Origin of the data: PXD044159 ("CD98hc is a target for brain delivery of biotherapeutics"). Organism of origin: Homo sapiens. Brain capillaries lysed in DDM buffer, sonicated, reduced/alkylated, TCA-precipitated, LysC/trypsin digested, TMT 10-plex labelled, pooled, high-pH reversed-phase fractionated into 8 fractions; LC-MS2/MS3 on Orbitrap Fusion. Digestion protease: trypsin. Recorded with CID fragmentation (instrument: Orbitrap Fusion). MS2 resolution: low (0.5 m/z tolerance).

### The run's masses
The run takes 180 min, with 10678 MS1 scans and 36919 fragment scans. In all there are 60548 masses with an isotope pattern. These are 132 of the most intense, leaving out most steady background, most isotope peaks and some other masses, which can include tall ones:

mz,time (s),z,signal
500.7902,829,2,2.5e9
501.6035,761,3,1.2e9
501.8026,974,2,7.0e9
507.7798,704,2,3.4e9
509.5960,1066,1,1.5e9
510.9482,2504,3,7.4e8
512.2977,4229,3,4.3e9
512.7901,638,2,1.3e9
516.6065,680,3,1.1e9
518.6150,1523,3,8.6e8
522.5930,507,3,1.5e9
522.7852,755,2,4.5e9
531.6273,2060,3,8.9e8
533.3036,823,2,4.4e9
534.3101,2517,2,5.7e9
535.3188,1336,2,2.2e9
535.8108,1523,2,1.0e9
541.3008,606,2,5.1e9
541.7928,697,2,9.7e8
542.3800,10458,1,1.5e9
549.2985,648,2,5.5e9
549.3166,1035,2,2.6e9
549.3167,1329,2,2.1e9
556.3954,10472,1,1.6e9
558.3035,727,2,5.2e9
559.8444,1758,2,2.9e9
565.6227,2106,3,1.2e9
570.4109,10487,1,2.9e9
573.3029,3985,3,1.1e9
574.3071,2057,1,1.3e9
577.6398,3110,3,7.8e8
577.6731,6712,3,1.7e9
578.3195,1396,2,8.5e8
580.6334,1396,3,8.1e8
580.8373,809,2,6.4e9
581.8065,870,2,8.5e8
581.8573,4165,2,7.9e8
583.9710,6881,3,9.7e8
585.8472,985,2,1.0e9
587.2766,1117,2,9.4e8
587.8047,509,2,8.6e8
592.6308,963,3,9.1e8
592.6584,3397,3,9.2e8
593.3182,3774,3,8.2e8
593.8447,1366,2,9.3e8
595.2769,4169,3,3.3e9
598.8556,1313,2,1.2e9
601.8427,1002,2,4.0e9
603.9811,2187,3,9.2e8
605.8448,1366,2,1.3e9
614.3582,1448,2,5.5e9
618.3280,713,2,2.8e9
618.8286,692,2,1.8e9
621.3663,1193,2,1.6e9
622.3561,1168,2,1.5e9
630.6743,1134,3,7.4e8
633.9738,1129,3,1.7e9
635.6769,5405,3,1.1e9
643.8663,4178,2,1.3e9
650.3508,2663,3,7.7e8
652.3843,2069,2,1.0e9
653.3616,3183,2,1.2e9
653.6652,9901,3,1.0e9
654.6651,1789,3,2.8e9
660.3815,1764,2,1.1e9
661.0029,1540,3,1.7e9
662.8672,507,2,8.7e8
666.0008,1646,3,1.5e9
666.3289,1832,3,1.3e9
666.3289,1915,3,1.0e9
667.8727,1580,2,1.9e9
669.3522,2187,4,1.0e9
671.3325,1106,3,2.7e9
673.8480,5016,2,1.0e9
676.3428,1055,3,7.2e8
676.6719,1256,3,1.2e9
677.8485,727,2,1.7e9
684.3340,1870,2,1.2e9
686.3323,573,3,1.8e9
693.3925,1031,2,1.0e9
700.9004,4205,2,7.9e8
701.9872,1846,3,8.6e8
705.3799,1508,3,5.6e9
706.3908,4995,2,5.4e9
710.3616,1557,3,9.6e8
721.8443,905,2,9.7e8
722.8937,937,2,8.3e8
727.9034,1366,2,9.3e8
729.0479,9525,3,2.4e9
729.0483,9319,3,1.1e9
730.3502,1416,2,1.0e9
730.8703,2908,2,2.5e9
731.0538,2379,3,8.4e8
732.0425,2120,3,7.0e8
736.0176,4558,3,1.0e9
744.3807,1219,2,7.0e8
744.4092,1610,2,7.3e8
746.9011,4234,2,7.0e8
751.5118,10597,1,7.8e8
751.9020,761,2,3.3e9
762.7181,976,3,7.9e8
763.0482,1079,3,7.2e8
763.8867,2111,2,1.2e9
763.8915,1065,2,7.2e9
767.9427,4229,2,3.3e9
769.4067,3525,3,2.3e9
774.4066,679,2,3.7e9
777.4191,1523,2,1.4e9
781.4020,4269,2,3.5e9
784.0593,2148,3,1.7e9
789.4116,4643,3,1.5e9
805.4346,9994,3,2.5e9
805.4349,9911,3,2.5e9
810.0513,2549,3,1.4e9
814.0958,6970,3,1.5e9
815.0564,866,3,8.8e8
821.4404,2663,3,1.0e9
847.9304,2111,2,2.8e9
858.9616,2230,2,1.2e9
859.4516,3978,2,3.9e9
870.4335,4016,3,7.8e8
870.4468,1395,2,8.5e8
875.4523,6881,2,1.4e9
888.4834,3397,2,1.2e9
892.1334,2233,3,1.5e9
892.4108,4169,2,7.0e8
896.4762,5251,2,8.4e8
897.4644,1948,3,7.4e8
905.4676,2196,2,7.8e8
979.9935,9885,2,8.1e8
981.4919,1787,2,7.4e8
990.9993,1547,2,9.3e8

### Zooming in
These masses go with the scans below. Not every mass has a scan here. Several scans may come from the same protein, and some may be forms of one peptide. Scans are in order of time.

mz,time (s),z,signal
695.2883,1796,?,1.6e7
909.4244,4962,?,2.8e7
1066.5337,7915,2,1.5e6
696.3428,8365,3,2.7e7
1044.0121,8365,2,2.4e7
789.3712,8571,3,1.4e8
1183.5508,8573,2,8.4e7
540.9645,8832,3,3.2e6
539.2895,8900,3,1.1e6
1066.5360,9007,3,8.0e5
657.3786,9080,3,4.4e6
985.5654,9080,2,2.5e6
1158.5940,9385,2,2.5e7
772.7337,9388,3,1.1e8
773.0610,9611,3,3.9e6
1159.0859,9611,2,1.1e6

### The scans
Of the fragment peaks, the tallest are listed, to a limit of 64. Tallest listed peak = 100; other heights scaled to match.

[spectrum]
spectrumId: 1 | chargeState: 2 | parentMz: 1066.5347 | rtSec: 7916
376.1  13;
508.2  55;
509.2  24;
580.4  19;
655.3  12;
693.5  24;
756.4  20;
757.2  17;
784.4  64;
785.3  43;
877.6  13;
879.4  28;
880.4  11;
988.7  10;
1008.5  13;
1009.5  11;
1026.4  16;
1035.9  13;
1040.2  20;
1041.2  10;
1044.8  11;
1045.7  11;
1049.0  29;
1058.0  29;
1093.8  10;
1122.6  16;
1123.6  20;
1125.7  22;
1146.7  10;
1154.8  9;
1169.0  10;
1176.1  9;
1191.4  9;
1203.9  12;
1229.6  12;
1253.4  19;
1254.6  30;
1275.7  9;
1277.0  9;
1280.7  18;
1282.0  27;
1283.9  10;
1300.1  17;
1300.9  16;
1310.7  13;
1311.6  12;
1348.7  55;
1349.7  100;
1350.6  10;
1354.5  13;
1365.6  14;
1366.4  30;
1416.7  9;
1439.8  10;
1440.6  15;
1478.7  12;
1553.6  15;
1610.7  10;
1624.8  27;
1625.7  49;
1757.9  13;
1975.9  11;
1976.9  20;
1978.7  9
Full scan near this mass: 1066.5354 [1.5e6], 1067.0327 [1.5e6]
Assignments: 376.1: y1+, 508.2: b2+, 509.2: b2+ M+1, 580.4: y3+, 655.3: b3+, 693.5: y4+, 756.4: a4+, 784.4: b4+, 879.4: y6+, 880.4: y6+ M+1, 1008.5: y7+, 1009.5: y7+ M+1, 1122.6: y8+, 1253.4: b8+, 1348.7: y10+, 1624.8: y12+
Candidates, best first:
* [+229.1629]-YDFEPENEGELGFK[+229.1629] [0.99]

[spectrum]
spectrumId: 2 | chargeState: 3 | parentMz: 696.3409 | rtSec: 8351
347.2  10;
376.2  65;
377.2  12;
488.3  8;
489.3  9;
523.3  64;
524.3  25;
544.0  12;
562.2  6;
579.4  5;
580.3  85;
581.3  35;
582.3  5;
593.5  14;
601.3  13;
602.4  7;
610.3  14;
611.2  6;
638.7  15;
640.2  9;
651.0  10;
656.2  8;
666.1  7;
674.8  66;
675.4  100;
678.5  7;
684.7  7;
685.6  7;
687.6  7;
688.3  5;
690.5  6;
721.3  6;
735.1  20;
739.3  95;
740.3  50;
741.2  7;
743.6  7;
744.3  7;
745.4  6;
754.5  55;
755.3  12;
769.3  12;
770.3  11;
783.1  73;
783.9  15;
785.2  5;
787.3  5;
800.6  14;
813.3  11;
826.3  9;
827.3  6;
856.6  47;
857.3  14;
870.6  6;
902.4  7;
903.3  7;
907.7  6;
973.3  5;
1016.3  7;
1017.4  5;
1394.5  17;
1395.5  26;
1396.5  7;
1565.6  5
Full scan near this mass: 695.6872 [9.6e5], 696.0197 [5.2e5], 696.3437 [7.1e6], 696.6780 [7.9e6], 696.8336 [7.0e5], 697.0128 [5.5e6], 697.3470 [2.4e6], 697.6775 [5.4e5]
Compared with scan 1, the neutral mass is about 45.05 Da lighter. Shared peaks include that scan's y1+ and y3+. Moved by the same mass: scan 1's b3+ to 610.3 (b5+ here).
Assignments: 347.2: y4++, 376.2: y1+, 377.2: y1+ M+1, 523.3: y2+, 524.3: y2+ M+1, 580.3: y3+, 581.3: y3+ M+1, 610.3: b5+, 611.2: b5+ M+1, 674.8: y10++, 690.5: prec-H2O+++, 721.3: b6-H2O+, 739.3: b6+ or y11++, 754.5: b13++, 783.1: b14++, 813.3: y12++, 856.6: b15++, 870.6: y13++, 1394.5: b12+
Candidates, best first:
* ALYDFEPENEGELGFK[+229.1629] [0.99]

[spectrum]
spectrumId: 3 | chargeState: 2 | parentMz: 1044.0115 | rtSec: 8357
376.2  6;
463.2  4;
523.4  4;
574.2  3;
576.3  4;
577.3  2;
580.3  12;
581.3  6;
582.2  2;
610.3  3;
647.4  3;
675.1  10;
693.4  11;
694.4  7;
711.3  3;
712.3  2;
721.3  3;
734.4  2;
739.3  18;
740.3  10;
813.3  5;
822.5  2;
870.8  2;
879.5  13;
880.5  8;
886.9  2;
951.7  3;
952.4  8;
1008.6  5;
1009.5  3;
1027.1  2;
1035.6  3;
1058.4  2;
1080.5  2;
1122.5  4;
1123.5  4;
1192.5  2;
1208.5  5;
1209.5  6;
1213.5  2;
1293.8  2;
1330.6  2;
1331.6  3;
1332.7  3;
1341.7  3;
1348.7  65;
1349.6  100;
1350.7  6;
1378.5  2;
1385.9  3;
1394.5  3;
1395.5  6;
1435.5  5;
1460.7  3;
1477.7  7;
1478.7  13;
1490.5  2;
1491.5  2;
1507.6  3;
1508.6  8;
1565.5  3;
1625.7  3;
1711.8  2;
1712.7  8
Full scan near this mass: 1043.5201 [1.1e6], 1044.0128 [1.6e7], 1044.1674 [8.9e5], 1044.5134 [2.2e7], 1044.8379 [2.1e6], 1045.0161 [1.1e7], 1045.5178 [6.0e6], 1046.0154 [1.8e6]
Same neutral mass as scan 2, at another charge and at about the same time. Shared peaks include that scan's b5+, b12+, y1+, y2+, y3+ and y10++.
Assignments: 376.2: y1+, 463.2: b4+, 523.4: y2+, 580.3: y3+, 581.3: y3+ M+1, 610.3: b5+, 675.1: y10++, 693.4: y4+, 711.3: a6+, 721.3: b6-H2O+, 739.3: b6+, 740.3: b6+ M+1, 822.5: y5+, 879.5: y6+, 880.5: y6+ M+1, 1008.6: y7+, 1009.5: y7+ M+1, 1122.5: y8+, 1208.5: b10+, 1330.6: y10-H2O+, 1331.6: y10-NH3+, 1332.7: y10-NH3+ M+1, 1348.7: y10+, 1394.5: b12+, 1460.7: y11-NH3+, 1477.7: y11+, 1507.6: b13+, 1711.8: b15+
Candidates, best first:
* ALYDFEPENEGELGFK[+229.1629] [0.99]

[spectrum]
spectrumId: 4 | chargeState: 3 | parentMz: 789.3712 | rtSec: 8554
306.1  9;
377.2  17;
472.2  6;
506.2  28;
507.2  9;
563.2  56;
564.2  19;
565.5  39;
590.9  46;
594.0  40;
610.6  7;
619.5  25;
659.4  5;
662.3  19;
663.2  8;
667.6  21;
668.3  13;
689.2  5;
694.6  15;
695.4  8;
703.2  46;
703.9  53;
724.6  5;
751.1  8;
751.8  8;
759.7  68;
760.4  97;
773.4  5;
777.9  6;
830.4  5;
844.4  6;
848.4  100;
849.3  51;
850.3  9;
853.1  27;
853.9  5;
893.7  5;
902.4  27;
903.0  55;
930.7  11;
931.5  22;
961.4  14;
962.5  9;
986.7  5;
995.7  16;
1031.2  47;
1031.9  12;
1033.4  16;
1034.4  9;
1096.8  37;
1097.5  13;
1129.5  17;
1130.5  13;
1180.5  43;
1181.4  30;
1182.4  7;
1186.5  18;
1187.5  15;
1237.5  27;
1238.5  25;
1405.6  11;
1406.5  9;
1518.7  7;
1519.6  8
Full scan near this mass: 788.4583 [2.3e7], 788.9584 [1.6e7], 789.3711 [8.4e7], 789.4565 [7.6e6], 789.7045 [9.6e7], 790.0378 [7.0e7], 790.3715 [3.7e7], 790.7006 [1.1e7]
Assignments: 306.1: y2+, 377.2: y3+, 472.2: b2+, 506.2: y4+, 507.2: y4+ M+1, 563.2: y5+, 564.2: y5+ M+1, 565.5: y11++, 590.9: b8++, 594.0: y12++, 619.5: b9++, 662.3: y6+, 663.2: y6+ M+1, 667.6: y13++ or b10++, 703.2: b11++, 724.6: y14++, 751.1: b12-H2O++, 759.7: b12++, 773.4: y7-H2O+, 830.4: y8-H2O+, 848.4: y8+, 849.3: y8+ M+1, 853.1: b14++ or y16-H2O++, 902.4: b15++, 930.7: b16++, 961.4: y9+, 962.5: y9+ M+1, 995.7: b17++ or y19-H2O++, 1031.2: b18++, 1033.4: b7+, 1034.4: b7+ M+1, 1096.8: b19++, 1129.5: y11+, 1130.5: y11+ M+1, 1180.5: b8+, 1181.4: b8+ M+1, 1186.5: y12+, 1187.5: y12+ M+1, 1237.5: b9+, 1238.5: b9+ M+1, 1405.6: b11+, 1406.5: b11+ M+1, 1518.7: b12+, 1519.6: b12+ M+1
Candidates, best first:
* [+229.1629]-ELGDDC[+57.0215]NFGPALGEVGEAMR [0.99]

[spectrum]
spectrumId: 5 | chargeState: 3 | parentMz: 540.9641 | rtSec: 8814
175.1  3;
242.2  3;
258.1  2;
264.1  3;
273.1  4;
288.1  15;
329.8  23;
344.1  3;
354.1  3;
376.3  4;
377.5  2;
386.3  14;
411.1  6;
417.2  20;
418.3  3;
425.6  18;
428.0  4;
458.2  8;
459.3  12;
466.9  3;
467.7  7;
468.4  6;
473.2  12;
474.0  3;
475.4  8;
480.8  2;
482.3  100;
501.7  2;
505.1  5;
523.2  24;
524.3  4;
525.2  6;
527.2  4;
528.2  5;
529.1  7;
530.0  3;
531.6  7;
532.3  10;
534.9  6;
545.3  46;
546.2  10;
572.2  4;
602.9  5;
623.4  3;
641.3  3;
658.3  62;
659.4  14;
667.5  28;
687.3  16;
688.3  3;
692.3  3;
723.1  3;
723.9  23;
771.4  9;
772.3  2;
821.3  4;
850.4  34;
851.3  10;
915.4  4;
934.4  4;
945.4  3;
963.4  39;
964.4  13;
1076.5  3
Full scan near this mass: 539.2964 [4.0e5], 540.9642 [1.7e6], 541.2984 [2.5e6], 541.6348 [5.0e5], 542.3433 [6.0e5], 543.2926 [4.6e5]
Assignments: 175.1: y1+, 273.1: y4++, 288.1: y2+, 329.8: y5++, 386.3: y6++, 417.2: y3+, 418.3: y3+ M+1, 425.6: b5++, 467.7: y7++, 473.2: b2+, 482.3: b6++, 525.2: y8++, 527.2: y4-H2O+, 545.3: y4+, 546.2: y4+ M+1, 572.2: b3+, 602.9: b8++, 641.3: y5-NH3+, 658.3: y5+, 659.4: y5+ M+1, 667.5: b9++, 687.3: b4+, 688.3: b4+ M+1, 723.9: b10++, 771.4: y6+, 772.3: y6+ M+1, 850.4: b5+, 851.3: b5+ M+1, 934.4: y7+, 963.4: b6+, 964.4: b6+ M+1, 1076.5: b7+
Candidates, best first:
* [+229.1629]-ENVDYIIQELR [0.99]

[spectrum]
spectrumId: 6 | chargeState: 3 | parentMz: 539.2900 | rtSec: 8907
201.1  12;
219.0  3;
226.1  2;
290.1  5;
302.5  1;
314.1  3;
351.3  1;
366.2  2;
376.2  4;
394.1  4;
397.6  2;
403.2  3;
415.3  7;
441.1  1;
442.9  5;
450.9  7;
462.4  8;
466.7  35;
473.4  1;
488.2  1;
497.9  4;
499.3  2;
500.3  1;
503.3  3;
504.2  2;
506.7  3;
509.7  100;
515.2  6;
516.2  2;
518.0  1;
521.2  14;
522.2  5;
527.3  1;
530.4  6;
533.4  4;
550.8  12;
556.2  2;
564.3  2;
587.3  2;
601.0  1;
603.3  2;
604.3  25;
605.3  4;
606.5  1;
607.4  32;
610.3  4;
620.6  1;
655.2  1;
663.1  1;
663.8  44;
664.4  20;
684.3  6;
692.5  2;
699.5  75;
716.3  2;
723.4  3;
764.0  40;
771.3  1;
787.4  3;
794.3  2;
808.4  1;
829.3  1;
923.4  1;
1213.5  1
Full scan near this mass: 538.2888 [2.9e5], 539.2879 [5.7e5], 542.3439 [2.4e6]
Assignments: 201.1: y2-H2O+, 219.0: y2+, 290.1: y3+, 403.2: y4+, 450.9: b7++, 515.2: b8++, 533.4: prec-H2O+++, 550.8: b9++, 587.3: y6+, 604.3: b4+, 605.3: b4+ M+1, 607.4: b10++, 663.8: b11++, 699.5: b12++, 764.0: b13++, 787.4: y8+
Candidates, best first:
* [+229.1629]-GPGYPQAEALLAEA [0.90]

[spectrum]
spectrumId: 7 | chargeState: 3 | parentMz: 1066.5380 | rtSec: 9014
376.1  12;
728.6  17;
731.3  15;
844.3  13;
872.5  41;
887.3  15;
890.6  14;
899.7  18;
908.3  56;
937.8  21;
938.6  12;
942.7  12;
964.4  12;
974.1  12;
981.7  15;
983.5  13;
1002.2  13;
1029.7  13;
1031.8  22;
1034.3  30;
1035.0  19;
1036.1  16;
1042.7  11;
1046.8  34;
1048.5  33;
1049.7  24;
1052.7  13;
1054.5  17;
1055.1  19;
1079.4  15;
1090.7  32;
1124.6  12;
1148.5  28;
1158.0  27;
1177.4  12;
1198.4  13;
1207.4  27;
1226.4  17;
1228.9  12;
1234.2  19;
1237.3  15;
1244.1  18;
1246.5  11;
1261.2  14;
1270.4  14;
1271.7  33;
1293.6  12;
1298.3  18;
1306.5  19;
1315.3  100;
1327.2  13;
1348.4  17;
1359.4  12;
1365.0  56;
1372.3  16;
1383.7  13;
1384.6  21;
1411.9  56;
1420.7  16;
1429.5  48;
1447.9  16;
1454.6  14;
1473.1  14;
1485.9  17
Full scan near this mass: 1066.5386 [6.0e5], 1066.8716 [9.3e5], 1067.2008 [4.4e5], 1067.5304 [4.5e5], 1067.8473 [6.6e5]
Assignments: 376.1: y1+, 731.3: y4+, 872.5: y13++, 908.3: y14++, 964.4: y15++, 1055.1: b18++, 1124.6: b10-NH3+, 1158.0: y18++, 1177.4: b21++, 1207.4: y19++, 1234.2: b22++, 1270.4: b11+, 1271.7: y20++, 1298.3: b23++, 1315.3: y21++, 1365.0: y22++, 1383.7: b12+, 1411.9: b25++, 1429.5: y23++, 1454.6: b13+, 1485.9: y24++
Candidates, best first:
* NLLEVSEVEQELAC[+57.0215]QNDHSSALQNIK[+229.1629] [0.99]

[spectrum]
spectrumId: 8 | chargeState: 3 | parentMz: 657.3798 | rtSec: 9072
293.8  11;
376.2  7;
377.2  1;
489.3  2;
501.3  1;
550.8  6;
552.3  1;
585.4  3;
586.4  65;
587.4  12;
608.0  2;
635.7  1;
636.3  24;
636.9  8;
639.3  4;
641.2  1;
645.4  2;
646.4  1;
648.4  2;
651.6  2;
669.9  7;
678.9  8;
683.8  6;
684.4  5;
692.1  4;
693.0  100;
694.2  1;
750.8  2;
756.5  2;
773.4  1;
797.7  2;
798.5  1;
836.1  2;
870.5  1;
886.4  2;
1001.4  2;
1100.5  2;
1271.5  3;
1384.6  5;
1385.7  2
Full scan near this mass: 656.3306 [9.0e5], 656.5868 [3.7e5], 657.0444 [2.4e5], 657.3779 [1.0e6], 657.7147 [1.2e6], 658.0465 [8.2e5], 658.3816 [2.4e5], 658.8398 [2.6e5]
Assignments: 293.8: y3++, 376.2: y1+, 377.2: y1+ M+1, 489.3: y2+, 550.8: b8++, 586.4: y3+, 587.4: y3+ M+1, 636.3: b10++, 683.8: b11-H2O++, 693.0: b11++, 870.5: y6+, 886.4: b6+, 1001.4: b7+, 1100.5: b8+, 1271.5: b10+, 1384.6: b11+, 1385.7: b11+ M+1
Candidates, best first:
* [+229.1629]-EGDEILDVNGIPIK[+229.1629] [0.99]

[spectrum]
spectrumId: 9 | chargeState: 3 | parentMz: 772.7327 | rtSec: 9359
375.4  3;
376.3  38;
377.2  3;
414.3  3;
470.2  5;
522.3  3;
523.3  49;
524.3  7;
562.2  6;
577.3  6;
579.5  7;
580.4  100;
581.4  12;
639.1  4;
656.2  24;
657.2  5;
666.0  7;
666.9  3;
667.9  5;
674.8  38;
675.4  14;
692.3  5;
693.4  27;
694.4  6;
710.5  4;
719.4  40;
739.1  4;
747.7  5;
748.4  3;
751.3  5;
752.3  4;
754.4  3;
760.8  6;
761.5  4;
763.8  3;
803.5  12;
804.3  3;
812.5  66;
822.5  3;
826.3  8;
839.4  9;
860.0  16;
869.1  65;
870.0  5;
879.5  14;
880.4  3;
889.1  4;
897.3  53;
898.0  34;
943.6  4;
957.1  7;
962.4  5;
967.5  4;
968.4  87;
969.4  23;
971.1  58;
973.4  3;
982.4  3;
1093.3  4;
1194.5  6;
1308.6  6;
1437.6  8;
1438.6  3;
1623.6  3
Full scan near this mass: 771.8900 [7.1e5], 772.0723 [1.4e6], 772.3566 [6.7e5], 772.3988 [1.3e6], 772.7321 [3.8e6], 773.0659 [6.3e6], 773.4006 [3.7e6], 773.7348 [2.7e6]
Relative to scan 3, this peptide measures about 229.17 Da heavier. Recurring here: scan 3's y1+, y2+, y3+, y4+, y5+, y6+ and y10++. Moved by the same mass: that scan's b4+ to 692.3, b5+ to 839.4, b6+ to 968.4, b10+ to 1437.6, b12+ to 1623.6.
Assignments: 376.3: y1+, 377.2: y1+ M+1, 414.3: b2+, 523.3: y2+, 524.3: y2+ M+1, 577.3: b3+, 580.4: y3+, 581.4: y3+ M+1, 674.8: y10++, 692.3: b4+, 693.4: y4+, 694.4: y4+ M+1, 710.5: b10-H2O++, 719.4: b10++, 803.5: b12-H2O++, 812.5: b12++, 822.5: y5+, 839.4: b5+, 860.0: b13-H2O++, 869.1: b13++, 879.5: y6+, 880.4: y6+ M+1, 897.3: b14++, 968.4: b6+, 969.4: b6+ M+1, 971.1: b15++, 1194.5: b8+, 1308.6: b9+, 1437.6: b10+, 1438.6: b10+ M+1, 1623.6: b12+
Candidates, best first:
* [+229.1629]-ALYDFEPENEGELGFK[+229.1629] [0.99]

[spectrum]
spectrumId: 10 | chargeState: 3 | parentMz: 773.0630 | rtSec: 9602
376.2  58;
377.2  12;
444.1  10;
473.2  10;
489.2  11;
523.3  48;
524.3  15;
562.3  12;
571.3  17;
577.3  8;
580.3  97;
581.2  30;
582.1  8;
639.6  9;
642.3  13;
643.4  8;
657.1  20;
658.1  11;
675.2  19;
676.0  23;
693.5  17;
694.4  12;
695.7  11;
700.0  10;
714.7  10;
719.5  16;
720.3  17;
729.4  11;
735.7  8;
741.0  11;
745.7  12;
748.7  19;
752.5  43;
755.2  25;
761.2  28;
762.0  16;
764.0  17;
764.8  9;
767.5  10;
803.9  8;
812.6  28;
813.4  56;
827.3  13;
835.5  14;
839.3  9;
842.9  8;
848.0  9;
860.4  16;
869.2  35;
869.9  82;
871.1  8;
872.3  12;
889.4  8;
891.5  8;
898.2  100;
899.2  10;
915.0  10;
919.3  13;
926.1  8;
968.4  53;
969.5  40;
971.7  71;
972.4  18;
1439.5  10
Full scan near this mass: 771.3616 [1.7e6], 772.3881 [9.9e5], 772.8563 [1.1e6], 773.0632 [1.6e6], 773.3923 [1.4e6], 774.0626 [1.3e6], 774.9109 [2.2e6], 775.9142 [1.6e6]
Compared with scan 9, the neutral mass is about 0.99 Da heavier. Recurring here: that scan's b5+, b6+, b13++, y1+, y2+, y3+, y4+ and y10++.
Assignments: 376.2: y1+, 377.2: y1+ M+1, 523.3: y2+, 524.3: y2+ M+1, 562.3: y8++ or y3-H2O+, 577.3: b3+, 580.3: y3+, 581.2: y3+ M+1, 675.2: y10++, 693.5: y4+, 720.3: b10++, 803.9: b12-H2O++, 813.4: y12++, 839.3: b5+, 860.4: b13-H2O++, 869.2: b13++, 898.2: b14++, 968.4: b6+, 969.5: b6+ M+1, 971.7: b15++
Candidates, best first:
* [+229.1629]-ALYDFEPEN[+0.9840]EGELGFK[+229.1629] [0.90]

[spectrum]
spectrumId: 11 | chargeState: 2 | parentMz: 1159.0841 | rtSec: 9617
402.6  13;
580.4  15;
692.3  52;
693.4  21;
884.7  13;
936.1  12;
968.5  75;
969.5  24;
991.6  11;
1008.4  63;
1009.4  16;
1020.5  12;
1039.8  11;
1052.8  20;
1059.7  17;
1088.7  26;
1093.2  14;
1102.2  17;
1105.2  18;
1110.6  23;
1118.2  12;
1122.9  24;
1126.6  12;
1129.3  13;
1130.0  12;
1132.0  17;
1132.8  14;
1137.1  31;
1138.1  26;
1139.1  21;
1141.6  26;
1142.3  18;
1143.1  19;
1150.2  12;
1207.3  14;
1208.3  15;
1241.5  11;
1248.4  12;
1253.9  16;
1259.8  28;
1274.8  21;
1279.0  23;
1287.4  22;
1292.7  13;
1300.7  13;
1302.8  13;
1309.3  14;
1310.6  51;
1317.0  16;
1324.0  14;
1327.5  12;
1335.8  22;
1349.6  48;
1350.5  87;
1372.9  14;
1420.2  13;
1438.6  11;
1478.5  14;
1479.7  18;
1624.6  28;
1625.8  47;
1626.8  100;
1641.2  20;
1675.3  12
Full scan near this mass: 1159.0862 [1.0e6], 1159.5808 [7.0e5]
Same neutral mass as scan 10, in a different charge state and at about the same time. The peaks in common include that scan's b6+, y3+ and y4+.
Assignments: 580.4: y3+, 692.3: b4+, 693.4: y4+, 968.5: b6+, 969.5: b6+ M+1, 1008.4: y7+, 1009.4: y7+ M+1, 1150.2: prec-H2O++, 1349.6: y10+, 1438.6: b10+, 1478.5: b11-NH3+ or y11+, 1624.6: b12+, 1625.8: y12+
Candidates, best first:
* [+229.1629]-ALYDFEPEN[+0.9840]EGELGFK[+229.1629] [0.95]

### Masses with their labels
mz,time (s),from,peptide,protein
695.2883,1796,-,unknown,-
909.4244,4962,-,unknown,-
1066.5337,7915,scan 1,[+229.1629]-YDFEPENEGELGFK[+229.1629],SH3GL2
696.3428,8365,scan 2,ALYDFEPENEGELGFK[+229.1629],SH3GL2
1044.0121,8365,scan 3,ALYDFEPENEGELGFK[+229.1629],SH3GL2
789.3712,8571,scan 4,[+229.1629]-ELGDDC[+57.0215]NFGPALGEVGEAMR,SH3GL2
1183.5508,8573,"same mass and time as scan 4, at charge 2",[+229.1629]-ELGDDC[+57.0215]NFGPALGEVGEAMR,SH3GL2
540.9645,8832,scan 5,[+229.1629]-ENVDYIIQELR,VPS45
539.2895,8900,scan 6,[+229.1629]-GPGYPQAEALLAEA,SH3GL2
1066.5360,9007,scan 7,NLLEVSEVEQELAC[+57.0215]QNDHSSALQNIK[+229.1629],VPS45
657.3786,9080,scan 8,[+229.1629]-EGDEILDVNGIPIK[+229.1629],PDZD2
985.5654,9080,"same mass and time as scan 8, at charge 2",[+229.1629]-EGDEILDVNGIPIK[+229.1629],PDZD2
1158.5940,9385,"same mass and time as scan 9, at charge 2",[+229.1629]-ALYDFEPENEGELGFK[+229.1629],SH3GL2
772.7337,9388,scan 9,[+229.1629]-ALYDFEPENEGELGFK[+229.1629],SH3GL2
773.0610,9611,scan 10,[+229.1629]-ALYDFEPEN[+0.9840]EGELGFK[+229.1629],SH3GL2
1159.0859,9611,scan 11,[+229.1629]-ALYDFEPEN[+0.9840]EGELGFK[+229.1629],SH3GL2

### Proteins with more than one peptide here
- Scans 1, 2, 3, 4, 6, 9, 10 and 11: 4 peptides of Endophilin-A1 (SH3GL2, Q99962). These scans cover residues 83-96, 103-122 and 297-312 of its 352 residues.
- Scans 5 and 7: 2 peptides of Vacuolar protein sorting-associated protein 45 (VPS45, Q9NRW7). These scans cover residues 77-87 and 346-371 of its 570 residues.